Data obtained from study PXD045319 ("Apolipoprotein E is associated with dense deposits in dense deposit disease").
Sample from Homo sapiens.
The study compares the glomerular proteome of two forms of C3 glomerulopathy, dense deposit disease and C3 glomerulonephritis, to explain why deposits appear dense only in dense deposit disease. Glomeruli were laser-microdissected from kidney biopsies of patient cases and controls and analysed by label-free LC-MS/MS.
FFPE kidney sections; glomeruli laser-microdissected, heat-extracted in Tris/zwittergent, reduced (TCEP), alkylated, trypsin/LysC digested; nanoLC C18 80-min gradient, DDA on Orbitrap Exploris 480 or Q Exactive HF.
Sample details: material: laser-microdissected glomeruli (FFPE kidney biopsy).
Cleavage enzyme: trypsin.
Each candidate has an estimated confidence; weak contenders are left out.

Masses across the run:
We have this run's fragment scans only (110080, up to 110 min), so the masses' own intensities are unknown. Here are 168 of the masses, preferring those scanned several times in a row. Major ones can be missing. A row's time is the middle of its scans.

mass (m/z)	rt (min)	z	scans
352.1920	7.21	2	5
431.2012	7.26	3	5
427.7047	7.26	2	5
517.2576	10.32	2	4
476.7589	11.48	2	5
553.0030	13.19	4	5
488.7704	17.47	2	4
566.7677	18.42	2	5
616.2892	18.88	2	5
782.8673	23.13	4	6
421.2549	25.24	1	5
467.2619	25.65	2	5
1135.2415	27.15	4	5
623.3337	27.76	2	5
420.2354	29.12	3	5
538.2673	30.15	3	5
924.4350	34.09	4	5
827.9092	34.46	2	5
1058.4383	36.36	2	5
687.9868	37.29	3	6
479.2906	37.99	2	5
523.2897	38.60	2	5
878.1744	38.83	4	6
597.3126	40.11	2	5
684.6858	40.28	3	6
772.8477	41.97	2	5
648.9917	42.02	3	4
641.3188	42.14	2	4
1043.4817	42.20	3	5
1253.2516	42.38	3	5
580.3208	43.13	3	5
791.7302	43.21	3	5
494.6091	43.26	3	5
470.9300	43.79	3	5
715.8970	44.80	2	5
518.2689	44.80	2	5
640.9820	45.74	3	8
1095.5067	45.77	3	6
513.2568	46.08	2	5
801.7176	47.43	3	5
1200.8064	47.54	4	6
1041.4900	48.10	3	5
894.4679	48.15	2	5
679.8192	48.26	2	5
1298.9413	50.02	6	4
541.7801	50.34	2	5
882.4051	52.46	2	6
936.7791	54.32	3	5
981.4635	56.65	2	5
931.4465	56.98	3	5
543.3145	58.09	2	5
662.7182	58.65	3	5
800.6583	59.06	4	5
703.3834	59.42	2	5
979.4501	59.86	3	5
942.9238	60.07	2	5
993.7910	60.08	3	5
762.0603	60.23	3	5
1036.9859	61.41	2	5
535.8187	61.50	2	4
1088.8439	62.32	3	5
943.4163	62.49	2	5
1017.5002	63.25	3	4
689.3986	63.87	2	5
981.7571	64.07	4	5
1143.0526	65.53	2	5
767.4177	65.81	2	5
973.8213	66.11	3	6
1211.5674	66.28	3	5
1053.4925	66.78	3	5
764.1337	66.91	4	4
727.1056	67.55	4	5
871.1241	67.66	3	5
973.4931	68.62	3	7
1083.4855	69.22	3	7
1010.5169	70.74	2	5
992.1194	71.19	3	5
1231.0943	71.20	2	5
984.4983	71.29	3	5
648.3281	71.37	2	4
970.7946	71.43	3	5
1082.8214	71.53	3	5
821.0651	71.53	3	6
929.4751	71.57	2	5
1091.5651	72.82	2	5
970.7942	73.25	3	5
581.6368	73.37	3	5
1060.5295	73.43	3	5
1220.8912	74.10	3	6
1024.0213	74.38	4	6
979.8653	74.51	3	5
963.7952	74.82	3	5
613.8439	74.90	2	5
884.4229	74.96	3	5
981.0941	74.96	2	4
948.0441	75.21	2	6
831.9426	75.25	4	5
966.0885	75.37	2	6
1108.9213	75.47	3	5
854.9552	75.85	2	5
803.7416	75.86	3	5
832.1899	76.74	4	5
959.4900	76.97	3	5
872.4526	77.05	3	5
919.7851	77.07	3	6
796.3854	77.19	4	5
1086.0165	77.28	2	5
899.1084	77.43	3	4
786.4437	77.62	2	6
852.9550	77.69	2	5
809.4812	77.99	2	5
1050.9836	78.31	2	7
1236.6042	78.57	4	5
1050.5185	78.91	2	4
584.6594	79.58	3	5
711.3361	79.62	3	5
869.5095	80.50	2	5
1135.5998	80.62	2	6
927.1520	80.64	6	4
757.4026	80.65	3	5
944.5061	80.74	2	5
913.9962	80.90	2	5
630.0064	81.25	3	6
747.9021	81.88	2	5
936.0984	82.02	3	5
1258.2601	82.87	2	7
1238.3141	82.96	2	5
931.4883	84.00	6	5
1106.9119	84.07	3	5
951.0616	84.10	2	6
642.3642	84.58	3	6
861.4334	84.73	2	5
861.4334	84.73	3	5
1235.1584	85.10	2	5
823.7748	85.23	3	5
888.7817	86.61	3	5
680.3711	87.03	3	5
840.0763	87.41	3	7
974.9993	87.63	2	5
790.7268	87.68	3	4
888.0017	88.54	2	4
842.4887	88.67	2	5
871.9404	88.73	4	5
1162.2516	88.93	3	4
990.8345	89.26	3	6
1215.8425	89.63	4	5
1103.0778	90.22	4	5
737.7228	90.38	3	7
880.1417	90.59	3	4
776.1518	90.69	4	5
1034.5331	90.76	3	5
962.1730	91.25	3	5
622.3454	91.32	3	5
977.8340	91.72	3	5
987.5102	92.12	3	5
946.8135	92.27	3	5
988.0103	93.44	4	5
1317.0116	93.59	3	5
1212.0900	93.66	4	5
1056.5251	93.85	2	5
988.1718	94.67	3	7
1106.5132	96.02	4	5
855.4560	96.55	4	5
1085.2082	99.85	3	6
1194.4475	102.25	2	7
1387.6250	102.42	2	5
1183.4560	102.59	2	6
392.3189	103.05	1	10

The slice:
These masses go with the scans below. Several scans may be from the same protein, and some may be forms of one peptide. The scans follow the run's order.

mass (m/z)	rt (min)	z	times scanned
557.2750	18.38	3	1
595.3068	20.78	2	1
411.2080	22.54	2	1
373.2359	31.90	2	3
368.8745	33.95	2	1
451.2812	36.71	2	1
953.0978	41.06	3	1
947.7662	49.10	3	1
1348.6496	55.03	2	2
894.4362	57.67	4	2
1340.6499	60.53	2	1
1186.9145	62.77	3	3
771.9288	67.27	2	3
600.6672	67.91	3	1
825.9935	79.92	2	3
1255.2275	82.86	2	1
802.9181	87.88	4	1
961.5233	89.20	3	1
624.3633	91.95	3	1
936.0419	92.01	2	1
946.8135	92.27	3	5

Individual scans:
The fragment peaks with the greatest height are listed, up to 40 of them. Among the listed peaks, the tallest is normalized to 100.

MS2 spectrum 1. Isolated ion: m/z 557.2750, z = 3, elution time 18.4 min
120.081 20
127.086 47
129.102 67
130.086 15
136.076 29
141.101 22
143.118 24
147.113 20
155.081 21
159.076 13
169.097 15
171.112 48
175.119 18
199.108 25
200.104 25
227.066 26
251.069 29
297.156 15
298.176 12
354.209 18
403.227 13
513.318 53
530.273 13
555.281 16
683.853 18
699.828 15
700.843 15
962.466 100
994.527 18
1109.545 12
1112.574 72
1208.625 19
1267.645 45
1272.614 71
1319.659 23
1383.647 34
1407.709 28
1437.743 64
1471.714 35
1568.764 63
Likeliest peptide: TPAQYDASELK[Methyl]ASM[Oxidation]K
Chance of being right: 75%
Competing matches: TPAQYDASE[Methyl]LKASM[Oxidation]K (prob. 5%)
Protein: Annexin A2 (ANXA2, P07355) (or a close relative)
Fragment assignments (top candidate): {"y1-H2O": 129.102, "y1-NH3": 130.086, "Imm-Y": 136.076, "y1": 147.113, "a2": 171.112, "b2": 199.108, "internal PAQ": 297.156, "y6^2+": 354.209, "y10^2+": 555.281, "y12^2+": 700.843, "y9": 994.527, "y10": 1109.545, "y11-CH4SO": 1208.625, "y11": 1272.614, "y12-NH3": 1383.647, "y13-CH4SO": 1407.709, "y13": 1471.714, "y14": 1568.764}

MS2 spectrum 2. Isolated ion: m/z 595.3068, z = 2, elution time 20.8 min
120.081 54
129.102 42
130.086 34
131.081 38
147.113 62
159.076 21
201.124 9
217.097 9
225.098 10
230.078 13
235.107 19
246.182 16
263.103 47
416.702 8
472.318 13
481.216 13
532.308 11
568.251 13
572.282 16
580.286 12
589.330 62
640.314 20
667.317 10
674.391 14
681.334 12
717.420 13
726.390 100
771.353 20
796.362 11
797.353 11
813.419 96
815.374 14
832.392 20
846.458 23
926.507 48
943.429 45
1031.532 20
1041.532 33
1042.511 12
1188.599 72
Likeliest peptide: SAGQENLETLK
Chance of being right: 90%
Protein: Nestin (NES, P48681)
Fragment assignments: {"y1-H2O": 129.102, "y1-NH3": 130.086, "a2": 131.081, "y1": 147.113, "b2": 159.076, "y6": 717.420, "y7": 846.458, "y9": 1031.532}

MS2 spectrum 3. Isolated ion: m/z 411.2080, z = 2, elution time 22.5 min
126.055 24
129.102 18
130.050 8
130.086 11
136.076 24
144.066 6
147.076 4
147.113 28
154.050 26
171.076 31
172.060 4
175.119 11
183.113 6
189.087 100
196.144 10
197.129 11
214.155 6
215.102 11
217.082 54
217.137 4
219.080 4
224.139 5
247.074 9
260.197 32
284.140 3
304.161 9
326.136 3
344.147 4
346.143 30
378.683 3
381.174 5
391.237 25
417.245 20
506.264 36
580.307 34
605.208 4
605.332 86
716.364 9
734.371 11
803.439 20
Likeliest peptide: SEVDMLK
Chance of being right: 99%
Protein: Annexin A2 (ANXA2, P07355) (or a close relative)
Fragment assignments: {"y1-H2O": 129.102, "y1-NH3": 130.086, "y1": 147.113, "a2": 189.087, "internal VD": 215.102, "b2": 217.082, "internal DM-CO": 219.080, "internal DM": 247.074, "y2": 260.197, "internal EVD-H2O": 326.136, "internal EVD": 344.147, "internal VDM": 346.143, "y3": 391.237, "y4": 506.264, "y5": 605.332, "y6-H2O": 716.364, "y6": 734.371}

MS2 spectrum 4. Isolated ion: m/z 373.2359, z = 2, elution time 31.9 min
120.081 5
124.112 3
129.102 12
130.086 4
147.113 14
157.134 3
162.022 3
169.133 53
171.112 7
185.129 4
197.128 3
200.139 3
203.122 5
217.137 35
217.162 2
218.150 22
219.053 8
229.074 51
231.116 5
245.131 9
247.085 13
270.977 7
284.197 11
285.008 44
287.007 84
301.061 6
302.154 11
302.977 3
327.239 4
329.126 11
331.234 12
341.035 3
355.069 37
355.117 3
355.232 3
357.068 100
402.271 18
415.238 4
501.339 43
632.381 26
Likeliest peptide: LMVALAK
Chance of being right: 99%
Protein: Annexin A2 (ANXA2, P07355) (or a close relative)
Fragment assignments: {"y1-H2O": 129.102, "y1-NH3": 130.086, "y1": 147.113, "y2-H2O": 200.139, "a2": 217.137, "y2": 218.150, "b2": 245.131, "internal VAL": 284.197, "internal MVA": 302.154, "y3": 331.234, "internal VALA": 355.232, "y4": 402.271, "b4": 415.238, "y5": 501.339, "y6": 632.381}

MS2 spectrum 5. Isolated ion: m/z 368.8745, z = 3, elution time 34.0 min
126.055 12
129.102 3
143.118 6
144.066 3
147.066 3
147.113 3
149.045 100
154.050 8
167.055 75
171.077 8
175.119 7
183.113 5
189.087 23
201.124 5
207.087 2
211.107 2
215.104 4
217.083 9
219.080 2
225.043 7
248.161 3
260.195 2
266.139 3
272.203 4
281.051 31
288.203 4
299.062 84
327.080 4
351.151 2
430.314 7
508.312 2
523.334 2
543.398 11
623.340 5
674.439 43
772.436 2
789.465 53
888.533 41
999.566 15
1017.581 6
Compared with scan 3, this peptide measures about 283.20 Da heavier. Recurring here: that scan's b2. Shifted by that mass: scan 3's y1 to 430.314 (y3 here), y2 to 543.398 (y4 here), y3 to 674.439 (y5 here), y4 to 789.465 (y6 here), y5 to 888.533 (y7 here).
Likeliest peptide: SEVDMLK[Methyl]IR
Chance of being right: 90%
Protein: Annexin A2 (ANXA2, P07355) (or a close relative)
Fragment assignments: {"y1": 175.119, "a2": 189.087, "b2": 217.083, "y4^2+": 272.203, "y2": 288.203, "y3": 430.314, "y4": 543.398, "y5": 674.439, "y6-NH3": 772.436, "y6": 789.465, "y7": 888.533, "y8-H2O": 999.566, "y8": 1017.581}

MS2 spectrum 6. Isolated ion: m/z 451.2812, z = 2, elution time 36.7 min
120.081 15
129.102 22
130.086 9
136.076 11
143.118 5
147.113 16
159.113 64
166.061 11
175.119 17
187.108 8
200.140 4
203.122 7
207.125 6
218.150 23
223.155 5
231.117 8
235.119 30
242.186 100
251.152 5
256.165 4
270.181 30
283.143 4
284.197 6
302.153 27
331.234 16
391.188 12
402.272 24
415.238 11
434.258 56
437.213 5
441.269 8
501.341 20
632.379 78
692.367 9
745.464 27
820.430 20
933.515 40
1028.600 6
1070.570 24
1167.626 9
Relative to scan 4, this peptide measures about 156.09 Da heavier. Shared peaks include that scan's y1, y2, y3, y4, y5 and y6.
Likeliest peptide: K[Formyl]LMVALAK
Chance of being right: 90%
Protein: Annexin A2 (ANXA2, P07355) (or a close relative)
Fragment assignments: {"a1": 129.102, "y1-NH3": 130.086, "y1": 147.113, "y2-H2O": 200.140, "internal MV-CO": 203.122, "y2": 218.150, "internal MV": 231.117, "a2": 242.186, "internal ALA": 256.165, "b2": 270.181, "internal VAL": 284.197, "internal MVA": 302.153, "y3": 331.234, "y4": 402.272, "internal LMVA": 415.238, "y5": 501.341, "y6": 632.379, "y7": 745.464}

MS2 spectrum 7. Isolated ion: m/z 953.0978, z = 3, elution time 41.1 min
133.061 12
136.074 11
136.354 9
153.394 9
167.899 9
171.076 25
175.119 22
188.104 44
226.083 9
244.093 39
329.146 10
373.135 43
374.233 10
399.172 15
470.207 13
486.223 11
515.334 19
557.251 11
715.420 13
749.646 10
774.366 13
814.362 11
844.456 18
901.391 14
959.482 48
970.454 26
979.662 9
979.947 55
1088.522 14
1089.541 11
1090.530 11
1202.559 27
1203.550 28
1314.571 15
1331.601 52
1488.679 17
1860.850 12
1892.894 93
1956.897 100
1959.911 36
Likeliest peptide: DQELAQESPPGM[Oxidation]AGVENEDEAELNLR
Chance of being right: 98%
Protein: Nestin (NES, P48681)
Fragment assignments: {"y1": 175.119, "b2-H2O": 226.083, "b2": 244.093, "internal AQE": 329.146, "b3": 373.135, "internal PPGM[Oxidation]": 399.172, "internal PPGM[Oxidation]A": 470.207, "b4": 486.223, "y4": 515.334, "b5": 557.251, "y6": 715.420, "b7": 814.362, "y7": 844.456, "b8": 901.391, "y8": 959.482, "y18-NH3^2+": 970.454, "y9": 1088.522, "y10": 1202.559, "y11-NH3": 1314.571, "y11": 1331.601, "y18-CH4SO": 1892.894, "y18": 1956.897}

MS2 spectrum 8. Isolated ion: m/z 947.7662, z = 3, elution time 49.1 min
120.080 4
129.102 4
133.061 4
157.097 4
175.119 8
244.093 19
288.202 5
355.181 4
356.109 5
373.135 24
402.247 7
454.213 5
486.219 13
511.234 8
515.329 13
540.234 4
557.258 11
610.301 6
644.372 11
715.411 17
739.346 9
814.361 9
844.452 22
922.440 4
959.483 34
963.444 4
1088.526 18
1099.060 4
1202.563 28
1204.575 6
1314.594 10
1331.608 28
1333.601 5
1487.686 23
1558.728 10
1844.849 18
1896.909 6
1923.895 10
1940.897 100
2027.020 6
Relative to scan 7, this peptide measures about 15.99 Da lighter. Recurring here: that scan's y1, y4, y6, y7, y8, y9, y10 and y11. Shifted by that mass: that scan's y18 to 1940.897.
Likeliest peptide: DQELAQESPPGMAGVENEDEAELNLR
Chance of being right: 99%
Protein: Nestin (NES, P48681)
Fragment assignments: {"internal GV-CO": 129.102, "internal GV": 157.097, "y1": 175.119, "b2": 244.093, "y2": 288.202, "b3-NH3": 356.109, "b3": 373.135, "y3": 402.247, "internal PPGMA": 454.213, "b4": 486.219, "internal PPGMAG": 511.234, "y4": 515.329, "b5-NH3": 540.234, "b5": 557.258, "y5": 644.372, "y6": 715.411, "b7": 814.361, "y7": 844.452, "y17^2+": 922.440, "y8": 959.483, "y9": 1088.526, "y10": 1202.563, "y11-NH3": 1314.594, "y11": 1331.608, "y13": 1487.686, "y14": 1558.728, "y18-NH3": 1923.895, "y18": 1940.897}

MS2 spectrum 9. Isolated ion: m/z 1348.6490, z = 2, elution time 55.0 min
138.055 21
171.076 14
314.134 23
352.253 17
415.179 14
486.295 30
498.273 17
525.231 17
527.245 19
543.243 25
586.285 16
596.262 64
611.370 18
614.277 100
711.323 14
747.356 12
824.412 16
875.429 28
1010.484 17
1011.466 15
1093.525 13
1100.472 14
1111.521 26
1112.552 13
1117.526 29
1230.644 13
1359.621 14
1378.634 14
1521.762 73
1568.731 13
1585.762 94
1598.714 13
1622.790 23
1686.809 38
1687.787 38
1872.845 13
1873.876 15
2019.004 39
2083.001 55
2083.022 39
Likeliest peptide: SPETQAPLWTPEEINQGAM[Oxidation]NPLEK
Chance of being right: 99%
Protein: Nestin (NES, P48681)
Fragment assignments: {"b3": 314.134, "b4": 415.179, "y4": 486.295, "internal PLWT": 498.273, "b5-H2O": 525.231, "internal PETQA": 527.245, "b5": 543.243, "a6": 586.285, "b6-H2O": 596.262, "b6": 614.277, "b7": 711.323, "y6": 747.356, "b8": 824.412, "y8": 875.429, "b9": 1010.484, "b10-H2O": 1093.525, "b10": 1111.521, "y10": 1117.526, "y14-NH3": 1568.731, "y14": 1585.762, "y15-CH4SO": 1622.790, "y15": 1686.809, "y16": 1872.845, "y18-CH4SO": 2019.004, "y18": 2083.022}

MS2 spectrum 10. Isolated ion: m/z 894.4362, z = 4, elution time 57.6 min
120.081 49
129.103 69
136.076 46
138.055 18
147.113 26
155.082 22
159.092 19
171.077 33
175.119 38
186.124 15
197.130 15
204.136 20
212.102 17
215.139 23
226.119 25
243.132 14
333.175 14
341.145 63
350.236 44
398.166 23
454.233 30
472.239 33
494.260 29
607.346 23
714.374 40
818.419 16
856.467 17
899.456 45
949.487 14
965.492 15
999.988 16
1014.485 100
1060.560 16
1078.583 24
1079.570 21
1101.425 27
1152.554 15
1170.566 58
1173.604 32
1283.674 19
Likeliest peptide: EDKVPGPLEIPSGMEDAGP[Oxidation]GADIIGVN[Deamidated]GQGPNLEGK
Chance of being right: 75%
Competing matches: EDKVPGPLEIPSGM[Oxidation]EDAGPGADIIGVN[Deamidated]GQGPNLEGK (prob. 10%); EDKVPGPLEIP[Oxidation]SGMEDAGPGADIIGVN[Deamidated]GQGPNLEGK (prob. 5%)
Protein: Nestin (NES, P48681)
Fragment assignments (top candidate): {"y1-H2O": 129.103, "y1": 147.113, "y2-H2O": 186.124, "y2": 204.136, "y3": 333.175, "b4-H2O": 454.233, "b4": 472.239, "internal PGPLE": 494.260, "internal PGPLEI": 607.346, "y7": 714.374, "y9": 899.456, "b9": 965.492, "y10": 1014.485, "b10-H2O": 1060.560, "b10": 1078.583, "y12-H2O": 1152.554, "y12": 1170.566, "y13": 1283.674}

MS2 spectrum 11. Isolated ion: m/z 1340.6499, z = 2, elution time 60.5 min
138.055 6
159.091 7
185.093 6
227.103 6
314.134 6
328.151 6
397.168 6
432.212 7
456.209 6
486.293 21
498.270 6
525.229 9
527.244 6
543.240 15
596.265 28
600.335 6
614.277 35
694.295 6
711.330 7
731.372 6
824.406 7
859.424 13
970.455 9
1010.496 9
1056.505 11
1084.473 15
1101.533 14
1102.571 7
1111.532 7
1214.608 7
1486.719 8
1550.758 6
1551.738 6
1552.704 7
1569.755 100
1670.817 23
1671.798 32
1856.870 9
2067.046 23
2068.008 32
Against scan 9, this peptide measures about 16.00 Da lighter. The peaks in common include scan 9's b3, b5, b6, b7, b8, b9, b10 and y4. Shifted by that mass: that scan's y6 to 731.372, y8 to 859.424, y10 to 1101.533, y14 to 1569.755, y15 to 1670.817.
Likeliest peptide: SPETQAPLWTPEEINQGAMNPLEK
Chance of being right: 99%
Protein: Nestin (NES, P48681)
Fragment assignments: {"Imm-W": 159.091, "b2": 185.093, "internal PE": 227.103, "b3": 314.134, "internal PET": 328.151, "b4-H2O": 397.168, "internal PETQ": 456.209, "y4": 486.293, "internal PLWT": 498.270, "b5-H2O": 525.229, "internal PETQA": 527.244, "b5": 543.240, "b6-H2O": 596.265, "y5": 600.335, "b6": 614.277, "b7-NH3": 694.295, "b7": 711.330, "y6": 731.372, "b8": 824.406, "y8": 859.424, "y9-NH3": 970.455, "b9": 1010.496, "y10": 1101.533, "b10": 1111.532, "y11": 1214.608, "y14-H2O": 1551.738, "y14-NH3": 1552.704, "y14": 1569.755, "y15": 1670.817, "y16": 1856.870, "y18": 2067.046}

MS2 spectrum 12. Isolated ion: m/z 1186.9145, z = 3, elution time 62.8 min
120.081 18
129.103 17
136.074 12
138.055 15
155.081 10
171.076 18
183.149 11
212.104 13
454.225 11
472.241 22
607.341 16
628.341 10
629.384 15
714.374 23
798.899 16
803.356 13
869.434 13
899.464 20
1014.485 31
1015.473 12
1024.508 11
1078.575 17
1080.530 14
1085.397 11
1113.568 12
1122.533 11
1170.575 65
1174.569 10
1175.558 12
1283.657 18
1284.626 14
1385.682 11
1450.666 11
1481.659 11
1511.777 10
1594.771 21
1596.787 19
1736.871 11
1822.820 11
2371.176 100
Likeliest peptide: EDKVPGPLEIPSGMEDAGPGADIIGVN[Deamidated]GQGPNLEGK
Chance of being right: 90%
Protein: Nestin (NES, P48681)
Fragment assignments: {"y1-H2O": 129.103, "internal PG": 155.081, "internal PN": 212.104, "b4-H2O": 454.225, "b4": 472.241, "internal PGPLEI": 607.341, "y7": 714.374, "y9": 899.464, "y10": 1014.485, "b21-H2O^2+": 1015.473, "b10": 1078.575, "y11": 1113.568, "y12": 1170.575, "y13": 1283.657, "y15": 1511.777, "y18": 1736.871, "b18": 1822.820, "b24-H2O": 2371.176}

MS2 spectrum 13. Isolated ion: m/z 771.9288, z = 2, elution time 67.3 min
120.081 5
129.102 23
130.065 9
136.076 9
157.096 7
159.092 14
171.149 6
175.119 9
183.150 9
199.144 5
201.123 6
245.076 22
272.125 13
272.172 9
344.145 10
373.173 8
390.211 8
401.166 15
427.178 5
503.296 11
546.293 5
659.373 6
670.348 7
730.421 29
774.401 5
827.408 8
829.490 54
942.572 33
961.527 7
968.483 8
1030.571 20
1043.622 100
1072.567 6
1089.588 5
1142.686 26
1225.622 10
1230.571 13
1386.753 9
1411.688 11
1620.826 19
Likeliest peptide: GVDEVTIVNILTNR
Chance of being right: 99%
Protein: Annexin A2 (ANXA2, P07355)
Fragment assignments: {"a2": 129.102, "b2": 157.096, "y1": 175.119, "internal VT": 201.123, "internal DE": 245.076, "b3": 272.125, "internal VDE": 344.145, "a4": 373.173, "y3": 390.211, "b4": 401.166, "y4": 503.296, "y6": 730.421, "y7": 829.490, "y8": 942.572, "y9": 1043.622, "y10": 1142.686, "y12": 1386.753}

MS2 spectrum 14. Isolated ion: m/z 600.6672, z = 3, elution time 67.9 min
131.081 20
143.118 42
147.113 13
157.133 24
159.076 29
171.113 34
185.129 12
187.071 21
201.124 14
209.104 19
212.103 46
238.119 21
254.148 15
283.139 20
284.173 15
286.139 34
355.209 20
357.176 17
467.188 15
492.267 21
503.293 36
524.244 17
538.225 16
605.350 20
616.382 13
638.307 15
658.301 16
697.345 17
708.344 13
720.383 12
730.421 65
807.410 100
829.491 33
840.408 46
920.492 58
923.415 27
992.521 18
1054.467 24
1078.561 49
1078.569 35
Likeliest peptide: TK[Formyl]GVDEVTIVNILTNR
Chance of being right: 20%
Competing matches: [Formyl]-TKGVDEVTIVNILTNR (prob. 15%)
Protein: Annexin A2 (ANXA2, P07355), if the peptide is right
Fragment assignments (top candidate): {"y4": 503.293, "y5": 616.382, "b6": 658.301, "y6": 730.421, "y7": 829.491, "b8-H2O": 840.408}

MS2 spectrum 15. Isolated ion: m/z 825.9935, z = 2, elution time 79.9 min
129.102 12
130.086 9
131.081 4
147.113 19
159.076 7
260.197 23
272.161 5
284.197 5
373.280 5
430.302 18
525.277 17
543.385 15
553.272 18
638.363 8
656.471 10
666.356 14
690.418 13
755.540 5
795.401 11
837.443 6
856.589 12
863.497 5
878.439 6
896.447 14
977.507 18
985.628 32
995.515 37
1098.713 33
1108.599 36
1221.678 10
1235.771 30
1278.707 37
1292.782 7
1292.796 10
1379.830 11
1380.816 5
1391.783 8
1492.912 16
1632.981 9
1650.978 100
Likeliest peptide: SALSGHLETVILGLLK
Chance of being right: 99%
Protein: Annexin A2 (ANXA2, P07355) (or a close relative)
Fragment assignments: {"y1-H2O": 129.102, "y1-NH3": 130.086, "a2": 131.081, "y1": 147.113, "b2": 159.076, "y2": 260.197, "b3": 272.161, "internal ILG": 284.197, "y3": 373.280, "y4": 430.302, "a6": 525.277, "y5": 543.385, "b6": 553.272, "a7": 638.363, "y6": 656.471, "b7": 666.356, "y13^2+": 690.418, "y7": 755.540, "b8": 795.401, "y8": 856.589, "b9-H2O": 878.439, "b9": 896.447, "b10-H2O": 977.507, "y9": 985.628, "b10": 995.515, "y10": 1098.713, "b11": 1108.599, "b12": 1221.678, "y11": 1235.771, "b13": 1278.707, "y12": 1292.796, "y13": 1379.830, "b14": 1391.783, "y14": 1492.912, "parent": 1650.978}

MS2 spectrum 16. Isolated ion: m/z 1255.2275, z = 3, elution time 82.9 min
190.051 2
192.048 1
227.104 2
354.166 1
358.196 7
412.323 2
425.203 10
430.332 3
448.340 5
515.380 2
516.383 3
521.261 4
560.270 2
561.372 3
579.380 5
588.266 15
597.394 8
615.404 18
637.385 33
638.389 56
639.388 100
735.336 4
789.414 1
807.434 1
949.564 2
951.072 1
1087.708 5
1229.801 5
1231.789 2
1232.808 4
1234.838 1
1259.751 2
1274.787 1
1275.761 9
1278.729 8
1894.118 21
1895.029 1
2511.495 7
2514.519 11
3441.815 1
Likeliest peptide: unknown

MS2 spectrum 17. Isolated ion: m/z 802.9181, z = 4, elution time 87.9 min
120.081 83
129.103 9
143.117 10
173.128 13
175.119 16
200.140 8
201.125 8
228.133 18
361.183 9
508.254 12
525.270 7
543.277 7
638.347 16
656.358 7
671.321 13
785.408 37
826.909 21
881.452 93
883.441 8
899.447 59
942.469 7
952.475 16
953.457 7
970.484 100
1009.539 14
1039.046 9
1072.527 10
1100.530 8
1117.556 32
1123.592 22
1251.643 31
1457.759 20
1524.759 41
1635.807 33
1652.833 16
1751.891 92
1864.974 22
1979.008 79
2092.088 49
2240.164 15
Likeliest peptide: EVK[Methyl]GDLENAFLNLVQC[Carbamidomethyl]IQNKPLYFADR
Chance of being right: 60%
Competing matches: E[Methyl]VKGDLENAFLNLVQC[Carbamidomethyl]IQNKPLYFADR (prob. 15%); EVKGD[Methyl]LENAFLNLVQC[Carbamidomethyl]IQNKPLYFADR (prob. 10%)
Protein: Annexin A2 (ANXA2, P07355)
Fragment assignments (top candidate): {"Imm-F": 120.081, "y1": 175.119, "internal K[Methyl]G": 200.140, "a2": 201.125, "internal LN": 228.133, "y3": 361.183, "y4": 508.254, "b5-H2O": 525.270, "b5": 543.277, "b6-H2O": 638.347, "b6": 656.358, "y5": 671.321, "b7": 785.408, "y13^2+": 826.909, "y7": 881.452, "b8": 899.447, "b9-H2O": 952.475, "b9-NH3": 953.457, "b9": 970.484, "y8": 1009.539, "b10-NH3": 1100.530, "b10": 1117.556, "y9": 1123.592, "y10": 1251.643, "b13": 1457.759, "y12": 1524.759, "y13-NH3": 1635.807, "y13": 1652.833, "y14": 1751.891, "y15": 1864.974, "y16": 1979.008, "y17": 2092.088}

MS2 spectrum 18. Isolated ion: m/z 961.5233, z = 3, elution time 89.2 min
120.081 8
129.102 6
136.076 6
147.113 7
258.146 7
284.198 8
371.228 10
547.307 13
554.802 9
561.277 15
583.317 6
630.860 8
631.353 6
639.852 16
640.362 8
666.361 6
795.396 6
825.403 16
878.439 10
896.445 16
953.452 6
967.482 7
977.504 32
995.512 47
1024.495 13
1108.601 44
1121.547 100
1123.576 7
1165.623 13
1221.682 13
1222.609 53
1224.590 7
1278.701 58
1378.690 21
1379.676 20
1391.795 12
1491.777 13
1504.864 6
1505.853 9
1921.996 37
Compared with scan 15, the neutral mass is about 1231.58 Da heavier. Recurring here: that scan's b8, b9, b10, b11, b12, b13, b14 and y1. Shifted by that mass: that scan's y2 to 1491.777 (y13 here).
Likeliest peptide: SALSGHLETVILGLLK[Formyl]TPAQYDASELK
Chance of being right: 90%
Protein: Annexin A2 (ANXA2, P07355) (or a close relative)
Fragment assignments: {"y1-H2O": 129.102, "Imm-Y": 136.076, "y1": 147.113, "internal K[Formyl]T": 258.146, "internal ILG": 284.198, "y3-H2O": 371.228, "y5": 547.307, "b11^2+": 554.802, "y10^2+": 561.277, "b13-H2O^2+": 630.860, "b13^2+": 639.852, "b7": 666.361, "b8": 795.396, "y7": 825.403, "b9-H2O": 878.439, "b9": 896.445, "y8": 953.452, "b10-H2O": 977.504, "b10": 995.512, "y9": 1024.495, "b11": 1108.601, "y10": 1121.547, "y21^2+": 1165.623, "b12": 1221.682, "y11": 1222.609, "b13": 1278.701, "y12": 1378.690, "b14": 1391.795, "y13": 1491.777, "b15": 1504.864}

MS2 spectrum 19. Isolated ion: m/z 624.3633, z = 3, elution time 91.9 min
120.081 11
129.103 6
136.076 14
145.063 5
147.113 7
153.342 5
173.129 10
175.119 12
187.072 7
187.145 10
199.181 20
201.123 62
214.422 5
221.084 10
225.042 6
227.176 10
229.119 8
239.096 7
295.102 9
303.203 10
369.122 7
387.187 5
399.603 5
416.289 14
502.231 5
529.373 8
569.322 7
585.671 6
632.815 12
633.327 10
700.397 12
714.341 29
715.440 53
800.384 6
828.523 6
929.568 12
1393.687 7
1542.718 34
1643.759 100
Likeliest peptide: ILSISADIETIGEILK[Formyl]K
Chance of being right: 90%
Protein: Heterogeneous nuclear ribonucleoprotein K (HNRNPK, P61978)
Fragment assignments: {"y1-H2O": 129.103, "y1": 147.113, "a2": 199.181, "b2": 227.176, "y2": 303.203, "internal ISAD": 387.187, "y3": 416.289, "y4": 529.373, "b7": 700.397, "y6": 715.440, "y7": 828.523, "y8": 929.568}

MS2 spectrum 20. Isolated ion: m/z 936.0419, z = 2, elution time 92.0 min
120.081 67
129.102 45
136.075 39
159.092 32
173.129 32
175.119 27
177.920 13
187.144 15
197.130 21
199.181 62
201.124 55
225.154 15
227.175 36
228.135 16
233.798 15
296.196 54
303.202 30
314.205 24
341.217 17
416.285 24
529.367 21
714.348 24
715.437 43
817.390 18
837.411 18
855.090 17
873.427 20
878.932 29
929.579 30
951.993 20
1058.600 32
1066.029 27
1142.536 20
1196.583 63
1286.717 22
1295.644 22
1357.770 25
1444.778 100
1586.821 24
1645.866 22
Same neutral mass as scan 19, at another charge and at about the same time. Recurring here: scan 19's b2, y2, y3, y4, y6 and y8.
Likeliest peptide: ILSISADIETIGEILK[Formyl]K
Chance of being right: 85%
Protein: Heterogeneous nuclear ribonucleoprotein K (HNRNPK, P61978)
Fragment assignments: {"y1-H2O": 129.102, "internal LS-CO": 173.129, "a2": 199.181, "internal LS": 201.124, "b2": 227.175, "b3-H2O": 296.196, "y2": 303.202, "b3": 314.205, "y3": 416.285, "y4": 529.367, "y6": 715.437, "y8": 929.579, "y9": 1058.600, "y11": 1286.717, "y12": 1357.770, "y13": 1444.778}

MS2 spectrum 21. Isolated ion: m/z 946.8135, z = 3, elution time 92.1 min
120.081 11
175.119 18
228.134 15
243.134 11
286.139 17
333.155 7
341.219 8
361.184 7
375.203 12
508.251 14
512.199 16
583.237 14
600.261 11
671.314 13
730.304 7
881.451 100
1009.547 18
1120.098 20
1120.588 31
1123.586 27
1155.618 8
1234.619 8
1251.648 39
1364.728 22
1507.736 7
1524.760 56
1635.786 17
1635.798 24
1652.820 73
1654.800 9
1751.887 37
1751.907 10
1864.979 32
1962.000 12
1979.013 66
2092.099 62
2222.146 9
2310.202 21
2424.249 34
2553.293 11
Likeliest peptide: GDLENAFLNLVQC[Carbamidomethyl]IQNKPLYFADR
Chance of being right: 99%
Protein: Annexin A2 (ANXA2, P07355)
Fragment assignments: {"Imm-F": 120.081, "y1": 175.119, "internal LN": 228.134, "internal LE": 243.134, "b3": 286.139, "internal NAF": 333.155, "internal LNL": 341.219, "y3": 361.184, "internal FLN": 375.203, "y4": 508.251, "b5-NH3": 512.199, "b6-NH3": 583.237, "b6": 600.261, "y5": 671.314, "b7-NH3": 730.304, "y7": 881.451, "y8": 1009.547, "y9": 1123.586, "y10-NH3": 1234.619, "y10": 1251.648, "y11": 1364.728, "y12-NH3": 1507.736, "y12": 1524.760, "y13-NH3": 1635.798, "y13": 1652.820, "y14": 1751.887, "y15": 1864.979, "y16-NH3": 1962.000, "y16": 1979.013, "y17": 2092.099, "y18-NH3": 2222.146, "y19": 2310.202, "y20": 2424.249, "y21": 2553.293}

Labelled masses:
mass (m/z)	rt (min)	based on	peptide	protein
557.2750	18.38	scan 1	TPAQYDASELK[Methyl]ASM[Oxidation]K (site uncertain)	ANXA2 (or a close relative)
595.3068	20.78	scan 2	SAGQENLETLK	NES
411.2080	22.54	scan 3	SEVDMLK	ANXA2 (or a close relative)
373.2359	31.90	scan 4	LMVALAK	ANXA2 (or a close relative)
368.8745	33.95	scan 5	SEVDMLK[Methyl]IR	ANXA2 (or a close relative)
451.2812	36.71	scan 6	K[Formyl]LMVALAK	ANXA2 (or a close relative)
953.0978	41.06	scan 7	DQELAQESPPGM[Oxidation]AGVENEDEAELNLR	NES
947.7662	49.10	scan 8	DQELAQESPPGMAGVENEDEAELNLR	NES
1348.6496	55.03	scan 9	SPETQAPLWTPEEINQGAM[Oxidation]NPLEK	NES
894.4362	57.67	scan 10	EDKVPGPLEIPSGMEDAGP[Oxidation]GADIIGVN[Deamidated]GQGPNLEGK (site uncertain)	NES
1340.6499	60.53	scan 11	SPETQAPLWTPEEINQGAMNPLEK	NES
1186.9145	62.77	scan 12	EDKVPGPLEIPSGMEDAGPGADIIGVN[Deamidated]GQGPNLEGK	NES
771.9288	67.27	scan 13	GVDEVTIVNILTNR	ANXA2
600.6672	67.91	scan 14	TK[Formyl]GVDEVTIVNILTNR (only a guess)	ANXA2, if the peptide is right
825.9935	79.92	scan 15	SALSGHLETVILGLLK	ANXA2 (or a close relative)
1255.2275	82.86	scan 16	not assigned	-
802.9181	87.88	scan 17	EVK[Methyl]GDLENAFLNLVQC[Carbamidomethyl]IQNKPLYFADR (site uncertain)	ANXA2
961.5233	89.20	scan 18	SALSGHLETVILGLLK[Formyl]TPAQYDASELK	ANXA2 (or a close relative)
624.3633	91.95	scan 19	ILSISADIETIGEILK[Formyl]K	HNRNPK
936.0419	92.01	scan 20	ILSISADIETIGEILK[Formyl]K	HNRNPK
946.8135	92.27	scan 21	GDLENAFLNLVQC[Carbamidomethyl]IQNKPLYFADR	ANXA2

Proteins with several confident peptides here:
- Scans 1, 3, 4, 5, 6, 13, 15, 17, 18 and 21: 10 peptides of Annexin A2 (ANXA2, P07355). These scans cover residues 50-63, 89-119, 169-176, 247-273 and 296-304 of its 339 residues. 7 of the peptides could also come from a close relative. Scan 14 may belong here too.
- Scans 2, 7, 8, 9, 10, 11 and 12: 4 peptides of Nestin (NES, P48681). These scans cover residues 831-865, 958-983 and 1510-1545 of its 1621 residues.